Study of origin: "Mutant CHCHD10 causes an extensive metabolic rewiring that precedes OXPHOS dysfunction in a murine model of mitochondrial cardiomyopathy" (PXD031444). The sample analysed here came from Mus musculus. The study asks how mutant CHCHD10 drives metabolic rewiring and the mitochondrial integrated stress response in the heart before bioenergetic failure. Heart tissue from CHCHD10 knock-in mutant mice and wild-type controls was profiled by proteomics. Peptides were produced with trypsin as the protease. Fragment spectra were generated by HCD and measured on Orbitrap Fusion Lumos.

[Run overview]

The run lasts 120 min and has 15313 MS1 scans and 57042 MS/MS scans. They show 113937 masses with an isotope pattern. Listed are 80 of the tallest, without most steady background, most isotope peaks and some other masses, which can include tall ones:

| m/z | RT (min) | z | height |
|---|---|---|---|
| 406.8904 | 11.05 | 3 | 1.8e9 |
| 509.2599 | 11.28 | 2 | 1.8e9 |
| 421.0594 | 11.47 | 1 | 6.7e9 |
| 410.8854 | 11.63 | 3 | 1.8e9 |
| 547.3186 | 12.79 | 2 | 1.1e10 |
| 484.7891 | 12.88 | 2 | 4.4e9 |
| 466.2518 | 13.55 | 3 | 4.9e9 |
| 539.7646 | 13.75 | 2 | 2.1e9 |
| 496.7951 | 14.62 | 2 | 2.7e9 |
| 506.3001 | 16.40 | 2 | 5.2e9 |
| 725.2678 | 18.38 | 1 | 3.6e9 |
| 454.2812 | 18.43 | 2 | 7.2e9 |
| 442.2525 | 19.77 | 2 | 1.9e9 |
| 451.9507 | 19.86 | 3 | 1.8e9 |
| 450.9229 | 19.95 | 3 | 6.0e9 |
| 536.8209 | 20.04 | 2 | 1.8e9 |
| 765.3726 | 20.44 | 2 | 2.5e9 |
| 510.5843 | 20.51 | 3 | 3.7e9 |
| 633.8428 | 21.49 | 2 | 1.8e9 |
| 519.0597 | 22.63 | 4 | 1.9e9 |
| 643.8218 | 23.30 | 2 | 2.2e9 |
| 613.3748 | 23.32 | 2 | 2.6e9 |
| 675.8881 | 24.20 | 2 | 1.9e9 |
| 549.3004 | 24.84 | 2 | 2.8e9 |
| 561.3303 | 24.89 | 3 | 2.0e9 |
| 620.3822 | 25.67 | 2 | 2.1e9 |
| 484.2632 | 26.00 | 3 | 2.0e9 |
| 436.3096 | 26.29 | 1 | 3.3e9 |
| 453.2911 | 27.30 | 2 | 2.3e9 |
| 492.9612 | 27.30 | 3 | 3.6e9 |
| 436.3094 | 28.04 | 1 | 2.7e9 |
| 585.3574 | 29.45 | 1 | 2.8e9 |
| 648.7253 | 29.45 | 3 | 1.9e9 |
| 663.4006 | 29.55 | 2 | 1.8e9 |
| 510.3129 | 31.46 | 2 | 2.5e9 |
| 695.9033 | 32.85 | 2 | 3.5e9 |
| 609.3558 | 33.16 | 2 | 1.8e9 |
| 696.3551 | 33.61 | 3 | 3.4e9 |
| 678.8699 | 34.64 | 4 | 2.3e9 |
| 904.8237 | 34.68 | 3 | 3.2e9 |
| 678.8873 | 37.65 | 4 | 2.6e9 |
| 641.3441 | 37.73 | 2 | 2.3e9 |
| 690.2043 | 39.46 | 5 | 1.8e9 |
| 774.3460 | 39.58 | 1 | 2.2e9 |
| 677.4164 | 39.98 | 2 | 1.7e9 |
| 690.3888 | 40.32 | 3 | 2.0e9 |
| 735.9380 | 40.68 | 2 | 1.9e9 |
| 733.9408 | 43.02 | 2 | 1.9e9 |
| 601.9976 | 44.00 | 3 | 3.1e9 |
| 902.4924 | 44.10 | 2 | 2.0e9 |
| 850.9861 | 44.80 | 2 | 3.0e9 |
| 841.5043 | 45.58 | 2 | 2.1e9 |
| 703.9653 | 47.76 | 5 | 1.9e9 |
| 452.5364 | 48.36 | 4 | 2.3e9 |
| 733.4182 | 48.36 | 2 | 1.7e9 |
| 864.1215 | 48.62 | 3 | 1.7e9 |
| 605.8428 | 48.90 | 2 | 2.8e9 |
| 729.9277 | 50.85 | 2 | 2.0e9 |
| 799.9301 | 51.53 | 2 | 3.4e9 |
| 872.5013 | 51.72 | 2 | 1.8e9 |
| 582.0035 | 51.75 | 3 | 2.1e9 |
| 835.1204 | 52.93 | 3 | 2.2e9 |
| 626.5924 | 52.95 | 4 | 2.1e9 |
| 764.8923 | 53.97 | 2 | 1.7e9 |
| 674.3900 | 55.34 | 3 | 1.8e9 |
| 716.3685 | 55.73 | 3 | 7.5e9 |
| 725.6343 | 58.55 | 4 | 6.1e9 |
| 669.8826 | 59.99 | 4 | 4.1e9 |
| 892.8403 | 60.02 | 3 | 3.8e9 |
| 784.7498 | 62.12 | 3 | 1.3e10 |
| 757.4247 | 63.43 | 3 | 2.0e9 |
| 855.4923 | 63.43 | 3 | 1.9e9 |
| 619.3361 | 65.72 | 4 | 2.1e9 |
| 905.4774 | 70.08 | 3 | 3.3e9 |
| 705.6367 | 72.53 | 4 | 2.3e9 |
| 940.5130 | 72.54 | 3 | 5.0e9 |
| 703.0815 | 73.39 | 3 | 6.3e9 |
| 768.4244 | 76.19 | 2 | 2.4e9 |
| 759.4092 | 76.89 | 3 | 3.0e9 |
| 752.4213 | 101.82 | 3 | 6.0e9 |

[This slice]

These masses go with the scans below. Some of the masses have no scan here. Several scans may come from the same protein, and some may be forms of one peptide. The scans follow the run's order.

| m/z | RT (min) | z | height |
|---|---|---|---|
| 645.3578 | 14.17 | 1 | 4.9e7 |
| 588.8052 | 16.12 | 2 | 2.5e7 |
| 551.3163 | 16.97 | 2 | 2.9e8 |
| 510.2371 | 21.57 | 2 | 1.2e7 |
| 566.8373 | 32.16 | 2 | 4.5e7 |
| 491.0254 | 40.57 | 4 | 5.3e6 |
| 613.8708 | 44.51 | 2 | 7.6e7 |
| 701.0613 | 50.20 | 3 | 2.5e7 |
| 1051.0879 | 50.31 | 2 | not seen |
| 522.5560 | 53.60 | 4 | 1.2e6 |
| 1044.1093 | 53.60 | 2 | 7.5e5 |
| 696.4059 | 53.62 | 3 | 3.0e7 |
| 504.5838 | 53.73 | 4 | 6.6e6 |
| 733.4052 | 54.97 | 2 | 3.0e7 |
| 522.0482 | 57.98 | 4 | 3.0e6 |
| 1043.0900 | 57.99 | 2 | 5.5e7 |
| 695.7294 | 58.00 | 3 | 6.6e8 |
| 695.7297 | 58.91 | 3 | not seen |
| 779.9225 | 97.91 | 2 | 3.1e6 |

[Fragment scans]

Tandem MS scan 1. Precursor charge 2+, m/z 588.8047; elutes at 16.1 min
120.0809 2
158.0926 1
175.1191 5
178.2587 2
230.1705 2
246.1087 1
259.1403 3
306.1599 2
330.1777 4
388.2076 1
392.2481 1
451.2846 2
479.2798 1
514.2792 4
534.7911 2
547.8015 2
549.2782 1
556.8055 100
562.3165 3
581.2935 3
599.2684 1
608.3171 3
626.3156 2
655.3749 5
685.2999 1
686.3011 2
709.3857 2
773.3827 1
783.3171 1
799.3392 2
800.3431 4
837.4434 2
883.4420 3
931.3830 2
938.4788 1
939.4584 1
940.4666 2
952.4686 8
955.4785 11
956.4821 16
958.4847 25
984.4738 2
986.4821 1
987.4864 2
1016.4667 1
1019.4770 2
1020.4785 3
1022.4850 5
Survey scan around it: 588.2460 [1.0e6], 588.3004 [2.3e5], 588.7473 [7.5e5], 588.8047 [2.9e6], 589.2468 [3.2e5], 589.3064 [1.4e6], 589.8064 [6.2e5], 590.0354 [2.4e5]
Call: (tmtpro)-SSM(ox)FQTR
Confidence: 0.90
Protein: Platelet glycoprotein 4 (Cd36, Q08857)
Peak labels: 120.0809 immonium F | 158.0926 y1-NH3 | 175.1191 y1 | 259.1403 y2-NH3 | 392.2481 b1 | 451.2846 a2 | 479.2798 b2 | 556.8055 parent-CH4SO++ | 562.3165 b3-CH4SO | 626.3156 b3 | 709.3857 b4-CH4SO | 773.3827 b4 | 837.4434 b5-CH4SO | 984.4738 b6-H2O

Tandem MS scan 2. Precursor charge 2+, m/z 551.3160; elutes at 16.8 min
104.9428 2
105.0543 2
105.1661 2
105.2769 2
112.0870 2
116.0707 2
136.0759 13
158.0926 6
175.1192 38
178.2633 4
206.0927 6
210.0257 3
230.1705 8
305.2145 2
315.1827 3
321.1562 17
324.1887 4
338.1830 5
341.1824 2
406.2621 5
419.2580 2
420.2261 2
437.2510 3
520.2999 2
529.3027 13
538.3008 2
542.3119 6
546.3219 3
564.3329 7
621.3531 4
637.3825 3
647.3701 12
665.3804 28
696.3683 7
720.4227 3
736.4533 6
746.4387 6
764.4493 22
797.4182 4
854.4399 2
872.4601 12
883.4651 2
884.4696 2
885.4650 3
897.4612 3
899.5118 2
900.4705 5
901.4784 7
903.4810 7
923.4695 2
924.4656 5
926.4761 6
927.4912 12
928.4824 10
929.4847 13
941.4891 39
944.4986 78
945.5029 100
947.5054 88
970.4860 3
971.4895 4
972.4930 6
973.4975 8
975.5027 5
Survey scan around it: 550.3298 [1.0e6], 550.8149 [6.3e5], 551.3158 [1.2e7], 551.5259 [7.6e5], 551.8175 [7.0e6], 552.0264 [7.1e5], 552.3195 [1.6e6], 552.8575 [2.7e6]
Call: (tmtpro)-TGTTVYR
Confidence: 0.99
Protein: Platelet glycoprotein 4 (Cd36, Q08857)
Peak labels: 112.0870 immonium R-NH3 | 136.0759 immonium Y | 158.0926 y1-NH3 | 175.1192 y1 | 305.2145 whole tag | 321.1562 y2-NH3 | 338.1830 y2 | 406.2621 b1 | 420.2261 y3-NH3 | 437.2510 y3 | 538.3008 y4 | 542.3119 parent-H2O++ | 546.3219 b3-H2O | 564.3329 b3 | 637.3825 a4 | 647.3701 b4-H2O | 665.3804 b4 | 696.3683 y6 | 736.4533 a5 | 746.4387 b5-H2O | 764.4493 b5

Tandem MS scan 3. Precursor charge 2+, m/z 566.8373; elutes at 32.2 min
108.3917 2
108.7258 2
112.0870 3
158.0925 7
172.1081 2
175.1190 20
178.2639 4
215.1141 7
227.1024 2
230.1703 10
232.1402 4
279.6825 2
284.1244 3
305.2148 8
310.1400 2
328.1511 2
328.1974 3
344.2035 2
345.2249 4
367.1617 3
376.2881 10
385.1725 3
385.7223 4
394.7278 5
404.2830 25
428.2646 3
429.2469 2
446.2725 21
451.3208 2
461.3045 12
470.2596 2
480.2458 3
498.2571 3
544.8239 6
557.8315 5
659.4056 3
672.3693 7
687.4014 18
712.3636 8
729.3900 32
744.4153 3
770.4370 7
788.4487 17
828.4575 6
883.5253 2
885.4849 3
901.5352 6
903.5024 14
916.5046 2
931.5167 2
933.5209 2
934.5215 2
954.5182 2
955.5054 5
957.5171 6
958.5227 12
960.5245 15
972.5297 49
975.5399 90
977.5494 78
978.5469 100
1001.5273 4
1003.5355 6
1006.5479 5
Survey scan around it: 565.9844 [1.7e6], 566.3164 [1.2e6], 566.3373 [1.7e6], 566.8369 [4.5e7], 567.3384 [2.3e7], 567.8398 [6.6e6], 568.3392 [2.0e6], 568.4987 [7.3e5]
Call: (tmtpro)-VGPETLGR
Confidence: 0.99
Protein: ATP synthase F(1) complex catalytic subunit beta, mitochondrial (Atp5f1b, P56480)
Peak labels: 112.0870 immonium R-NH3 | 158.0925 y1-NH3 | 175.1190 y1 | 215.1141 y2-NH3 | 232.1402 y2 | 284.1244 internal-GPE | 305.2148 whole tag | 310.1400 internal-PET-H2O | 328.1511 internal-PET | 328.1974 y3-NH3 | 345.2249 y3 | 376.2881 a1 | 385.1725 internal-GPET | 404.2830 b1 | 428.2646 y4-H2O | 429.2469 y4-NH3 | 446.2725 y4 | 461.3045 b2 | 498.2571 internal-PETLG | 557.8315 parent-H2O++ | 659.4056 a4 | 672.3693 y6 | 687.4014 b4 | 712.3636 y7-NH3 | 729.3900 y7 | 770.4370 b5-H2O | 788.4487 b5 | 883.5253 b6-H2O | 901.5352 b6

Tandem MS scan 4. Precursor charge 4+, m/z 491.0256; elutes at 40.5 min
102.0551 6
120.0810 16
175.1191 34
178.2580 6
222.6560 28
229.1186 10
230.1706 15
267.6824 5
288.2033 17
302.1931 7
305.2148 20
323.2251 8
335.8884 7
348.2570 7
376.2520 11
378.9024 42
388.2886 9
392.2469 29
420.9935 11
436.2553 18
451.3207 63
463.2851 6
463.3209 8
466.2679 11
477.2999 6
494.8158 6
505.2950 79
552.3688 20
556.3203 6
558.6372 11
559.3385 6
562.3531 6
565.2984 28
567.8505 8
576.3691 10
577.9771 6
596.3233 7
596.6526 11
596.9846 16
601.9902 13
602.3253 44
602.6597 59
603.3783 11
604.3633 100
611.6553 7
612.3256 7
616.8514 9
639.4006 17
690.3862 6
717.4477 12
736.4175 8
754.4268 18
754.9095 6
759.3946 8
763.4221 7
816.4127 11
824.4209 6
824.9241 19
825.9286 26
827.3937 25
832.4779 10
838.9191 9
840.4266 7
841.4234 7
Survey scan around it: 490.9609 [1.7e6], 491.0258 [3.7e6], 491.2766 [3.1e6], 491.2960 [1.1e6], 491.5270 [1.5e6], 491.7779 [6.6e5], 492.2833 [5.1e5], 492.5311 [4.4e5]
Call: (tmtpro)-MEFDEK(tmtpro)ELRR
Confidence: 0.99
Protein: Dynamin-1 (Dnm1, P39053)
Peak labels: 102.0551 immonium E | 120.0810 immonium F | 175.1191 y1 | 222.6560 y3++ | 305.2148 whole tag | 335.8884 y5+++ | 378.9024 y6+++ | 436.2553 b1 | 466.2679 y8+++ | 494.8158 y5-NH3++ | 556.3203 y4-NH3 | 559.3385 y6-NH3++ | 565.2984 b2 | 567.8505 y6++ | 596.3233 b9+++ | 596.6526 b9+++ M+1 | 596.9846 b9+++ M+2 | 616.8514 y7-NH3++ | 690.3862 y8-NH3++ | 754.9095 y9-NH3++ | 759.3946 b7++ | 763.4221 y9++ | 827.3937 b4
Another precursor seems to contribute: (tmtpro)-AEVLDSTK(tmtpro) [z=3] - 451.3207 y1 | 505.2950 b2 | 552.3688 y2 | 604.3633 b3 | 639.4006 y3 | 717.4477 b4 | 754.4268 y4 | 832.4779 b5

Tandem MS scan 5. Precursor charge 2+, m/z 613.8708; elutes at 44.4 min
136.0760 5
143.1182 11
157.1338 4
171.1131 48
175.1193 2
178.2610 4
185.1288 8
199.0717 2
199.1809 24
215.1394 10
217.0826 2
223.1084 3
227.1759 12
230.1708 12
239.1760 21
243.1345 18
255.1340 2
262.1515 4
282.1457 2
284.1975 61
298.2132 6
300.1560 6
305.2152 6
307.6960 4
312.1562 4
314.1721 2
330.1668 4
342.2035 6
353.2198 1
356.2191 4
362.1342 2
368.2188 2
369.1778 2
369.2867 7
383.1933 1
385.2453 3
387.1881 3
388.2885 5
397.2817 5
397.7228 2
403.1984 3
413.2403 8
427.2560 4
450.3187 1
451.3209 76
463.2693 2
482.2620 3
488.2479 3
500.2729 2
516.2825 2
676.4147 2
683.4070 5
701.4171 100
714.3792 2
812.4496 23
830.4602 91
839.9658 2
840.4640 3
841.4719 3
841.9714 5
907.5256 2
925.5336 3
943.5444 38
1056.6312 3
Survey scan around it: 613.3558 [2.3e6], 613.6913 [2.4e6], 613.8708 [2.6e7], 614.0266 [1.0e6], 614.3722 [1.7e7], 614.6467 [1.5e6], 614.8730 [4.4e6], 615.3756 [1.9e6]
Call: VAIIESYK(tmtpro)
Confidence: 0.98
Protein: Platelet glycoprotein 4 (Cd36, Q08857)
Peak labels: 136.0760 immonium Y | 143.1182 a2 | 157.1338 internal-AI-CO | 171.1131 b2 | 185.1288 internal-AI | 199.0717 internal-ES-H2O | 199.1809 internal-II-CO | 215.1394 internal-IE-CO | 217.0826 internal-ES | 227.1759 internal-II | 243.1345 internal-IE | 284.1975 b3 | 298.2132 internal-AII | 305.2152 whole tag | 312.1562 internal-IES-H2O | 330.1668 internal-IES | 356.2191 internal-IIE | 369.2867 a4 | 397.2817 b4 | 427.2560 internal-AIIE | 451.3209 y1 | 463.2693 y5-H2O++ | 683.4070 y3-H2O | 701.4171 y3 | 812.4496 y4-H2O | 830.4602 y4 | 925.5336 y5-H2O | 943.5444 y5 | 1056.6312 y6

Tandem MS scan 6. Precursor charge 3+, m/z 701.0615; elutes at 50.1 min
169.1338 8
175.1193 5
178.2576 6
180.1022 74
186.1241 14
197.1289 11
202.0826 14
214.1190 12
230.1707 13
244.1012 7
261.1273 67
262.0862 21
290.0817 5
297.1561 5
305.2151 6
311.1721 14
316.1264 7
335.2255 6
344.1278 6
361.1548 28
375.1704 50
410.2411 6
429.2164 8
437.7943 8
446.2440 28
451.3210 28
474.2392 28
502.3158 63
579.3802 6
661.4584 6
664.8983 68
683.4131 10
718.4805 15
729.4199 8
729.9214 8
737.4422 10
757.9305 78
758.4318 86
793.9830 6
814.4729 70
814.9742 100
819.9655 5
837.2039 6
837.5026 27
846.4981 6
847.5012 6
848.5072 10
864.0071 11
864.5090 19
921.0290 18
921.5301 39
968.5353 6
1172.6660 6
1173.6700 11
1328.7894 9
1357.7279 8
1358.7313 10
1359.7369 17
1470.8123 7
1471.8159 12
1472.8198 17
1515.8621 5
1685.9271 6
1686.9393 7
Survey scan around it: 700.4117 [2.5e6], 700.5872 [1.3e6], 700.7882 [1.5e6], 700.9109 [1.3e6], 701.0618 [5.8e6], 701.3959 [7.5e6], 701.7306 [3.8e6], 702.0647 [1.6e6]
Call: IM(ox)NVIGEPIDERGPIK(tmtpro)
Confidence: 0.99
Protein: ATP synthase F(1) complex catalytic subunit beta, mitochondrial (Atp5f1b, P56480)
Peak labels: 186.1241 internal-NV-CO | 197.1289 b2-CH4SO | 214.1190 internal-NV | 261.1273 b2 | 262.0862 internal-M(ox)N | 305.2151 whole tag | 311.1721 b3-CH4SO | 361.1548 internal-M(ox)NV | 375.1704 b3 | 410.2411 b4-CH4SO | 437.7943 y5++ | 446.2440 a4 | 451.3210 y1 | 474.2392 b4 | 502.3158 y6++ | 661.4584 y3 | 664.8983 y9++ | 718.4805 y4 | 729.4199 y10++ | 729.9214 y10++ M+1 | 757.9305 y11++ | 758.4318 y11++ M+1 | 814.4729 y12++ | 814.9742 y12++ M+1 | 864.0071 y13++ | 864.5090 y13++ M+1 | 921.0290 y14++ | 921.5301 y14++ M+1 | 1328.7894 y9

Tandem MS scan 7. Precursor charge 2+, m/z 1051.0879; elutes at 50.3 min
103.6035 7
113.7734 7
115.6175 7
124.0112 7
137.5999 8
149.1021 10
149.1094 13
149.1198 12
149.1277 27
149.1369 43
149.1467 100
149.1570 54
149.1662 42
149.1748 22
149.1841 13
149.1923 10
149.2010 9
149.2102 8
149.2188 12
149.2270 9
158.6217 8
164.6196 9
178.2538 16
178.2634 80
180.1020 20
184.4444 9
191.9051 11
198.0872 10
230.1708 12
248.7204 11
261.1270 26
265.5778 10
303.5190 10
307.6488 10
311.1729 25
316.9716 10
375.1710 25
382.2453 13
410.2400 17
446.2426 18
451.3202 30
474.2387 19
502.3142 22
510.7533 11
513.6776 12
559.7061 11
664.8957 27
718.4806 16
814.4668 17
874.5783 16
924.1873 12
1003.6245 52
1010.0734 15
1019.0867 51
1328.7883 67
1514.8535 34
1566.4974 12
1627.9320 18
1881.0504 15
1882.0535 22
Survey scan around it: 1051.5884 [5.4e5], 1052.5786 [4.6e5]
The same neutral mass as scan 6, at another charge and at about the same time. The peaks in common include scan 6's b2, b3, b4, y1, y4, y9, y9++ and y12++.
Call: IM(ox)NVIGEPIDERGPIK(tmtpro)
Confidence: 0.99
Protein: ATP synthase F(1) complex catalytic subunit beta, mitochondrial (Atp5f1b, P56480)
Peak labels: 261.1270 b2 | 311.1729 b3-CH4SO | 375.1710 b3 | 410.2400 b4-CH4SO | 446.2426 a4 | 451.3202 y1 | 474.2387 b4 | 664.8957 y9++ | 718.4806 y4 | 814.4668 y12++ | 874.5783 y5 | 1003.6245 y6 | 1019.0867 parent-CH4SO++ | 1328.7883 y9 | 1514.8535 y11 | 1627.9320 y12

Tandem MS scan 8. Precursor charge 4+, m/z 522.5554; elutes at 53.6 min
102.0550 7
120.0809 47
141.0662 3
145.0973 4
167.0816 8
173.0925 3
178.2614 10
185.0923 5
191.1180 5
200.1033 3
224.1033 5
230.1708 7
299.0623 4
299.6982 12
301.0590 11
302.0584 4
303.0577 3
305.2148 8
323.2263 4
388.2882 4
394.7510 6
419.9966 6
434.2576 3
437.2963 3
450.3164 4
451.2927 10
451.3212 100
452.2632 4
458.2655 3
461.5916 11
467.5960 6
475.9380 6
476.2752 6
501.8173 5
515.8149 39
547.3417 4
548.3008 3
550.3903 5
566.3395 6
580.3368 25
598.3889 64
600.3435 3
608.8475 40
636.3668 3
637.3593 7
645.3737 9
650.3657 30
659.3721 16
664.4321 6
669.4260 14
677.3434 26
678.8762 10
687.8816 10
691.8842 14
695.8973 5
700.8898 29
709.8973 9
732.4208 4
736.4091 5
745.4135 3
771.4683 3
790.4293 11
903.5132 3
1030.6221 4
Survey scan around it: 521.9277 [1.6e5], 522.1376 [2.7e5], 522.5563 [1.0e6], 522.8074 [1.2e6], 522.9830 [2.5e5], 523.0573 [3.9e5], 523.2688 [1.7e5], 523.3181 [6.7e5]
Call: (tmtpro)-REVVLEEGTTAFK(tmtpro)
Confidence: 0.99
Protein: Platelet glycoprotein 4 (Cd36, Q08857)
Peak labels: 102.0550 immonium E | 120.0809 immonium F | 145.0973 internal-TA-CO | 173.0925 internal-TA | 299.6982 y2++ | 305.2148 whole tag | 394.7510 b4++ | 451.2927 b5++ | 451.3212 y1 | 515.8149 b6++ | 580.3368 b7++ | 598.3889 y2 | 608.8475 b8++ | 650.3657 y9++ | 659.3721 b9++ | 669.4260 y3 | 700.8898 b10-H2O++ | 709.8973 b10++ | 736.4091 b11-H2O++ | 745.4135 b11++ | 771.4683 b4-NH3 | 1030.6221 b6

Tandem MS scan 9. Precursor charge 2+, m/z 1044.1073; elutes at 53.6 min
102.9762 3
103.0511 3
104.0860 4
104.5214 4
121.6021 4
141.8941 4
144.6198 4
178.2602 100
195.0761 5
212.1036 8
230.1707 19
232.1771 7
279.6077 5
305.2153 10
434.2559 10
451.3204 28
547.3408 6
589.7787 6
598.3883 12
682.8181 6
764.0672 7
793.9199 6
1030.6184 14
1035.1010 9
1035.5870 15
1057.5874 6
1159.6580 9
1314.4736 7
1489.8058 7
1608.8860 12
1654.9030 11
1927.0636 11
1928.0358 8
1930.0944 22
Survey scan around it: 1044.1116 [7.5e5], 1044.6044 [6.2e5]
Same neutral mass as scan 8, in a different charge state and at about the same time. Recurring here: that scan's b6, y1 and y2.
Call: (tmtpro)-REVVLEEGTTAFK(tmtpro)
Confidence: 0.90
Protein: Platelet glycoprotein 4 (Cd36, Q08857)
Peak labels: 305.2153 whole tag | 451.3204 y1 | 598.3883 y2 | 1030.6184 b6 | 1035.1010 parent-H2O++ | 1035.5870 parent-NH3++ | 1057.5874 y7 | 1159.6580 b7 | 1489.8058 b11 | 1608.8860 y12-H2O

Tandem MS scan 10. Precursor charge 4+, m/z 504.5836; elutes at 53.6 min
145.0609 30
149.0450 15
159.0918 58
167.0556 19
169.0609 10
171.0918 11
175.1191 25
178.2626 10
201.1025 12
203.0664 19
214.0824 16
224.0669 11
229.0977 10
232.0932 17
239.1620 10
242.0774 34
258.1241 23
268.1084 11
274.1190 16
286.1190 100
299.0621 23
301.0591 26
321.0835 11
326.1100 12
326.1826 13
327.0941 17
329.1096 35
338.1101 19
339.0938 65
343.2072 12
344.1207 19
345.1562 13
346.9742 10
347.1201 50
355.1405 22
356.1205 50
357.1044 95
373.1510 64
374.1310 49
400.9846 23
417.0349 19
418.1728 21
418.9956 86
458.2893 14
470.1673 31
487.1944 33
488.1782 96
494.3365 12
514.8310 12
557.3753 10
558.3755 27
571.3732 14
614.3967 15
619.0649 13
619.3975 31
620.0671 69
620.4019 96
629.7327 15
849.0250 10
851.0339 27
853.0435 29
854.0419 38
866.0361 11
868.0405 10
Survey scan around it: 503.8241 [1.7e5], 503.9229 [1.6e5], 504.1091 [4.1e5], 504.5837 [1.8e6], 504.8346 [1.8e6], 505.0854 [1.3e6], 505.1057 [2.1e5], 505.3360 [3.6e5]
Call: (tmtpro)-RLQVNILVK(tmtpro)PAR
Confidence: 0.90
Protein: Platelet glycoprotein 4 (Cd36, Q08857)
Peak labels: 175.1191 y1 | 326.1826 y3-NH3 | 343.2072 y3 | 458.2893 b5++ | 494.3365 y6++ | 514.8310 b6++ | 557.3753 b2-NH3 | 558.3755 b9+++ | 571.3732 b7++

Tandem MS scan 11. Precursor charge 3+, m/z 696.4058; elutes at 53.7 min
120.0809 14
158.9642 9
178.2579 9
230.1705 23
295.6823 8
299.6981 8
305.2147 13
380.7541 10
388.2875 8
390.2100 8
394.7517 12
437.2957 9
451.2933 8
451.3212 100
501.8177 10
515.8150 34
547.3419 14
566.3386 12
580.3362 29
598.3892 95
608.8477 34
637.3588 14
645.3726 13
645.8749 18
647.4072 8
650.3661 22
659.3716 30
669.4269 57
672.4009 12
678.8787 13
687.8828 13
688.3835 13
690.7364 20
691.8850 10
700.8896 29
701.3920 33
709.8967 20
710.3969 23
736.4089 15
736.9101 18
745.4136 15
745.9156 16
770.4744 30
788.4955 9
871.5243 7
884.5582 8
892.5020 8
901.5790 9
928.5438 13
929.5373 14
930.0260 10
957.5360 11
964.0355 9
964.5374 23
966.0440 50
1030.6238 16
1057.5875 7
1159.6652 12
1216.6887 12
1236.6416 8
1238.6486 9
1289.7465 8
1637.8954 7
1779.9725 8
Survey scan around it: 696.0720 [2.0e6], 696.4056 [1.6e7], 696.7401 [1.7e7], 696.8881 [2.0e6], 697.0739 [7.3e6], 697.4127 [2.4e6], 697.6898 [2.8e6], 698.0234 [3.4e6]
Same neutral mass as scan 8, in a different charge state and at about the same time. Shared peaks include scan 8's b9++, b10++, b11++, y1, y2, y2++, y3 and y9++.
Call: (tmtpro)-REVVLEEGTTAFK(tmtpro)
Confidence: 0.99
Protein: Platelet glycoprotein 4 (Cd36, Q08857)
Peak labels: 120.0809 immonium F | 295.6823 b2++ | 299.6981 y2++ | 305.2147 whole tag | 394.7517 b4++ | 451.2933 b5++ | 451.3212 y1 | 515.8150 b6++ | 580.3362 b7++ | 598.3892 y2 | 608.8477 b8++ | 650.3661 y9++ | 659.3716 b9++ | 669.4269 y3 | 672.4009 b3-NH3 | 690.7364 parent-NH3+++ | 700.8896 b10-H2O++ | 701.3920 b10-H2O++ M+1 | 709.8967 b10++ | 710.3969 b10++ M+1 | 736.4089 b11-H2O++ | 736.9101 b11-H2O++ M+1 | 745.4136 b11++ | 745.9156 b11++ M+1 | 770.4744 y4 | 788.4955 b4 | 871.5243 y5 | 884.5582 b5-NH3 | 901.5790 b5 | 928.5438 y6 | 1030.6238 b6 | 1057.5875 y7 | 1159.6652 b7 | 1216.6887 b8

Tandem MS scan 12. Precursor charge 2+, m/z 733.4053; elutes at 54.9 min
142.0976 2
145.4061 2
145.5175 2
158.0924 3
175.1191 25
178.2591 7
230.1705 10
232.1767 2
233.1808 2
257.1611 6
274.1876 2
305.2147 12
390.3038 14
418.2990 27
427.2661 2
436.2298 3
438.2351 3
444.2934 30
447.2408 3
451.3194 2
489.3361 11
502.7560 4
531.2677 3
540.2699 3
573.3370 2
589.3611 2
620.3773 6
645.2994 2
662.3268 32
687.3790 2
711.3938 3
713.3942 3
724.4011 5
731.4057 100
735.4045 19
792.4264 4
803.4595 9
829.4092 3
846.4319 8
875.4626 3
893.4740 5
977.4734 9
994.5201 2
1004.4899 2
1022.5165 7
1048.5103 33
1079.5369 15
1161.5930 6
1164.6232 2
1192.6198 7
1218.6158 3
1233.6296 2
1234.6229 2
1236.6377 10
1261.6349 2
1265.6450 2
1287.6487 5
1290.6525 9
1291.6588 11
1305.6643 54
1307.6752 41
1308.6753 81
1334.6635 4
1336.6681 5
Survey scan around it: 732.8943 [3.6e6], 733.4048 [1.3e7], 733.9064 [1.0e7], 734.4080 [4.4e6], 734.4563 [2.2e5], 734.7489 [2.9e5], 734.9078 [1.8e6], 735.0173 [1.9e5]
Call: (tmtpro)-IAMDGTEGLVR
Confidence: 0.99
Protein: ATP synthase F(1) complex catalytic subunit beta, mitochondrial (Atp5f1b, P56480)
Peak labels: 158.0924 y1-NH3 | 175.1191 y1 | 257.1611 y2-NH3 | 274.1876 y2 | 305.2147 whole tag | 390.3038 a1 | 418.2990 b1 | 427.2661 y4-NH3 | 444.2934 y4 | 489.3361 b2 | 573.3370 y5 | 620.3773 b3 | 713.3942 y7-H2O | 724.4011 parent-H2O++ | 731.4057 y7 | 735.4045 b4 | 792.4264 b5 | 829.4092 y8-NH3 | 846.4319 y8 | 875.4626 b6-H2O | 893.4740 b6 | 977.4734 y9 | 994.5201 a7 | 1022.5165 b7 | 1048.5103 y10 | 1079.5369 b8 | 1164.6232 a9 | 1192.6198 b9

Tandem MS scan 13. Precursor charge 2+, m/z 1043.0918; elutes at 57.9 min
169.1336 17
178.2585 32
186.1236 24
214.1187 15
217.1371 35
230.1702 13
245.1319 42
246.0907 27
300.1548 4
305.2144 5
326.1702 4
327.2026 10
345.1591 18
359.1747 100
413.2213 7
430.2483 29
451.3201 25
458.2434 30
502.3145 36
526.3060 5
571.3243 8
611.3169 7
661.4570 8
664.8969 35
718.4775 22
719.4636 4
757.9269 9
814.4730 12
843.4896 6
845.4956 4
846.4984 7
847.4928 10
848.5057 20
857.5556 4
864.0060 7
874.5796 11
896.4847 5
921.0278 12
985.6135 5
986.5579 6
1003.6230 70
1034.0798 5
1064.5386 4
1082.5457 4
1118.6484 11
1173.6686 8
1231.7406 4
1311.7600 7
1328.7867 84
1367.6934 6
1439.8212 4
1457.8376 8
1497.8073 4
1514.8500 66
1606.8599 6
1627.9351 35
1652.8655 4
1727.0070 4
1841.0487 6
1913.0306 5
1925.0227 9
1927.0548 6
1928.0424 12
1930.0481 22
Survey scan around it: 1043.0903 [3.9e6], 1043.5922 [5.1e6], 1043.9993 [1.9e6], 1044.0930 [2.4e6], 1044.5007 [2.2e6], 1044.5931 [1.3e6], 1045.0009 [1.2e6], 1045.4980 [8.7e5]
Compared with scan 7, the neutral mass is about 15.99 Da lighter. Shared peaks include that scan's y4, y5, y6, y9, y9++, y11, y12 and y12++. Shifted by that mass: that scan's b2 to 245.1319, b3 to 359.1747, b4 to 458.2434.
Call: IMNVIGEPIDERGPIK(tmtpro)
Confidence: 0.99
Protein: ATP synthase F(1) complex catalytic subunit beta, mitochondrial (Atp5f1b, P56480)
Peak labels: 186.1236 internal-NV-CO | 214.1187 internal-NV | 217.1371 a2 | 245.1319 b2 | 246.0907 internal-MN | 300.1548 internal-IGE | 305.2144 whole tag | 326.1702 internal-PID | 327.2026 internal-NVI | 345.1591 internal-MNV | 359.1747 b3 | 430.2483 a4 | 451.3201 y1 | 458.2434 b4 | 571.3243 b5 | 611.3169 b6-NH3 | 661.4570 y3 | 664.8969 y9++ | 718.4775 y4 | 757.9269 y11++ | 814.4730 y12++ | 857.5556 y5-NH3 | 864.0060 y13++ | 874.5796 y5 | 921.0278 y14++ | 985.6135 y6-H2O | 1003.6230 y6 | 1034.0798 parent-H2O++ | 1064.5386 b10-H2O | 1082.5457 b10 | 1118.6484 y7 | 1231.7406 y8 | 1311.7600 y9-NH3 | 1328.7867 y9 | 1367.6934 b12 | 1439.8212 y10-H2O | 1457.8376 y10 | 1514.8500 y11 | 1627.9351 y12 | 1727.0070 y13 | 1841.0487 y14

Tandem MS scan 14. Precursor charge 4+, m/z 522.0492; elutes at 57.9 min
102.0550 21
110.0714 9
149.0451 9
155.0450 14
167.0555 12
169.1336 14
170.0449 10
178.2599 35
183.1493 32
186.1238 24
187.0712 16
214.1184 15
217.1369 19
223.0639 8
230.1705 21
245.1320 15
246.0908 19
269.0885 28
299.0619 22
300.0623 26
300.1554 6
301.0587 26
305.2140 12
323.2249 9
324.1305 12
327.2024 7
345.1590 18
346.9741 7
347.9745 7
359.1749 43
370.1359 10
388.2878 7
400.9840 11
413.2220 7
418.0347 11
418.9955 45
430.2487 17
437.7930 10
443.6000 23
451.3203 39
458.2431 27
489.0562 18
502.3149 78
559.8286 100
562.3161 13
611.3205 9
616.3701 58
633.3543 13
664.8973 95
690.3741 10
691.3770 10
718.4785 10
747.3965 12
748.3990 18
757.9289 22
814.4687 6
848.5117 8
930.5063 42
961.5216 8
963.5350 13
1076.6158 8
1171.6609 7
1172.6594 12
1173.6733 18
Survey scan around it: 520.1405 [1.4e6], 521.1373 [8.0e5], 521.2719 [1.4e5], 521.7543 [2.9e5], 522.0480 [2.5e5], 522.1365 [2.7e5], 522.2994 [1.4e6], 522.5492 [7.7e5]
Same neutral mass as scan 13, at another charge and at about the same time. Shared peaks include scan 13's b2, b3, b4, y1, y4, y9++, y11++ and y12++.
Call: IMNVIGEPIDERGPIK(tmtpro)
Confidence: 0.99
Protein: ATP synthase F(1) complex catalytic subunit beta, mitochondrial (Atp5f1b, P56480)
Peak labels: 102.0550 immonium E | 186.1238 internal-NV-CO | 187.0712 internal-GE | 214.1184 internal-NV | 217.1369 a2 | 245.1320 b2 | 246.0908 internal-MN | 300.1554 internal-IGE | 305.2140 whole tag | 327.2024 internal-NVI | 345.1590 internal-MNV | 359.1749 b3 | 430.2487 a4 | 437.7930 y5++ | 443.6000 y9+++ | 451.3203 y1 | 458.2431 b4 | 502.3149 y6++ | 559.8286 y7++ | 611.3205 b6-NH3 | 616.3701 y8++ | 664.8973 y9++ | 718.4785 y4 | 757.9289 y11++ | 814.4687 y12++

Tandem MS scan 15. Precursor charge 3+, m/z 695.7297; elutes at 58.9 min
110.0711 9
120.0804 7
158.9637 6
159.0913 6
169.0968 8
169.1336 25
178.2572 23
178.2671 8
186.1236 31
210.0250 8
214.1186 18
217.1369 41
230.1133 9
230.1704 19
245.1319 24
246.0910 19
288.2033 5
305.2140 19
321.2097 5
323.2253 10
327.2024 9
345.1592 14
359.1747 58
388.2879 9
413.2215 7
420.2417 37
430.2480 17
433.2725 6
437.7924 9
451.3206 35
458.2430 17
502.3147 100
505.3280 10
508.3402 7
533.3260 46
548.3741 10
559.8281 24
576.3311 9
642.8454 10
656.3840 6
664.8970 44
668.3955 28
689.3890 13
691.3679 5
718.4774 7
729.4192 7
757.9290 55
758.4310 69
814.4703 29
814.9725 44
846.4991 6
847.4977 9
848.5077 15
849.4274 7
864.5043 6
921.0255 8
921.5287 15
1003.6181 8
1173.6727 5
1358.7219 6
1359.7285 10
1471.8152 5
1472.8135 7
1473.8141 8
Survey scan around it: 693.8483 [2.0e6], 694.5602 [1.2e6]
The same neutral mass as scan 14, in a different charge state. Shared peaks include that scan's y1, y4, y5++, y6++, y7++, y9++, y11++ and y12++.
Call: IMNVIGEPIDERGPIK(tmtpro)
Confidence: 0.99
Protein: ATP synthase F(1) complex catalytic subunit beta, mitochondrial (Atp5f1b, P56480)
Peak labels: 186.1236 internal-NV-CO | 214.1186 internal-NV | 217.1369 a2 | 245.1319 b2 | 246.0910 internal-MN | 305.2140 whole tag | 327.2024 internal-NVI | 345.1592 internal-MNV | 359.1747 b3 | 430.2480 a4 | 437.7924 y5++ | 451.3206 y1 | 458.2430 b4 | 502.3147 y6++ | 559.8281 y7++ | 656.3840 y9-NH3++ | 664.8970 y9++ | 718.4774 y4 | 729.4192 y10++ | 757.9290 y11++ | 758.4310 y11++ M+1 | 814.4703 y12++ | 814.9725 y12++ M+1 | 921.0255 y14++ | 921.5287 y14++ M+1 | 1003.6181 y6

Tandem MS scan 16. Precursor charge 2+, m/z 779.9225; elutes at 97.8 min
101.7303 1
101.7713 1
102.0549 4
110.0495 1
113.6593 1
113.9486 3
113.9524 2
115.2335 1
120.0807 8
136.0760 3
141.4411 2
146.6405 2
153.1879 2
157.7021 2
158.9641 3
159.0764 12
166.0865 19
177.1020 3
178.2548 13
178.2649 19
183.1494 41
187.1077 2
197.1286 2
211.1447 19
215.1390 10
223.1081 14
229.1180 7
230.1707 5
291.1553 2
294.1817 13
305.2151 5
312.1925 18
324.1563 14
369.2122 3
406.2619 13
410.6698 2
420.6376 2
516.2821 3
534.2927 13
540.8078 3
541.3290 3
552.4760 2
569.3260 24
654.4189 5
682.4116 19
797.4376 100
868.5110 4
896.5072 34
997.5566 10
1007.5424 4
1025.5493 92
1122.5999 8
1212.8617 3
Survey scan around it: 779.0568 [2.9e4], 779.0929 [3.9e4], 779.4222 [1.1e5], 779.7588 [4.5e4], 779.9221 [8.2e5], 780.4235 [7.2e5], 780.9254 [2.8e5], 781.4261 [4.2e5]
Call: (tmtpro)-TYLDVEPITGF
Confidence: 0.99
Protein: Platelet glycoprotein 4 (Cd36, Q08857)
Peak labels: 102.0549 immonium E | 120.0807 immonium F | 136.0760 immonium Y | 159.0764 internal-TG | 166.0865 y1 | 183.1494 internal-PI-CO | 197.1286 internal-IT-H2O | 211.1447 internal-PI | 215.1390 internal-IT | 223.1081 y2 | 229.1180 internal-LD | 294.1817 internal-PIT-H2O | 305.2151 whole tag | 312.1925 internal-PIT | 324.1563 y3 | 369.2122 internal-PITG | 406.2619 b1 | 516.2821 y5-H2O | 534.2927 y5 | 541.3290 a2 | 569.3260 b2 | 654.4189 a3 | 682.4116 b3 | 797.4376 b4 | 868.5110 a5 | 896.5072 b5 | 997.5566 a6 | 1007.5424 b6-H2O | 1025.5493 b6 | 1122.5999 b7

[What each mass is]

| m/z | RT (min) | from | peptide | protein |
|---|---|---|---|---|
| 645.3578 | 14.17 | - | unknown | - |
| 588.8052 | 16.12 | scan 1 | (tmtpro)-SSM(ox)FQTR | Cd36 |
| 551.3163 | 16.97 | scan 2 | (tmtpro)-TGTTVYR | Cd36 |
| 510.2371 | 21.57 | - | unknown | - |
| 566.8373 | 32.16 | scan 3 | (tmtpro)-VGPETLGR | Atp5f1b |
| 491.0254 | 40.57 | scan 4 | (tmtpro)-MEFDEK(tmtpro)ELRR | Dnm1 |
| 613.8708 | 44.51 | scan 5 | VAIIESYK(tmtpro) | Cd36 |
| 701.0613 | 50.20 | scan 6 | IM(ox)NVIGEPIDERGPIK(tmtpro) | Atp5f1b |
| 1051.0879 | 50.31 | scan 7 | IM(ox)NVIGEPIDERGPIK(tmtpro) | Atp5f1b |
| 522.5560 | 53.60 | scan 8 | (tmtpro)-REVVLEEGTTAFK(tmtpro) | Cd36 |
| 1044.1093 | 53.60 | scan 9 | (tmtpro)-REVVLEEGTTAFK(tmtpro) | Cd36 |
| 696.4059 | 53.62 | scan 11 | (tmtpro)-REVVLEEGTTAFK(tmtpro) | Cd36 |
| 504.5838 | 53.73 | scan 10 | (tmtpro)-RLQVNILVK(tmtpro)PAR | Cd36 |
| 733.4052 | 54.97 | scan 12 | (tmtpro)-IAMDGTEGLVR | Atp5f1b |
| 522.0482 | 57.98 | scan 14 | IMNVIGEPIDERGPIK(tmtpro) | Atp5f1b |
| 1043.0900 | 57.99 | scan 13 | IMNVIGEPIDERGPIK(tmtpro) | Atp5f1b |
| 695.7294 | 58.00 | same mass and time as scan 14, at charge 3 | IMNVIGEPIDERGPIK(tmtpro) | Atp5f1b |
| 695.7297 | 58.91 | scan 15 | IMNVIGEPIDERGPIK(tmtpro) | Atp5f1b |
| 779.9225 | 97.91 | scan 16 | (tmtpro)-TYLDVEPITGF | Cd36 |

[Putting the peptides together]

- Scans 1, 2, 5, 8, 9, 10, 11 and 16: 6 peptides of Platelet glycoprotein 4 (Cd36, Q08857). These scans cover residues 40-52, 57-63, 167-173, 224-231, 369-379 and 386-397 of its 472 residues.
- Scans 3, 6, 7, 12, 13, 14 and 15: 3 peptides of ATP synthase F(1) complex catalytic subunit beta, mitochondrial (Atp5f1b, P56480). These scans cover residues 111-121 and 136-159 of its 529 residues.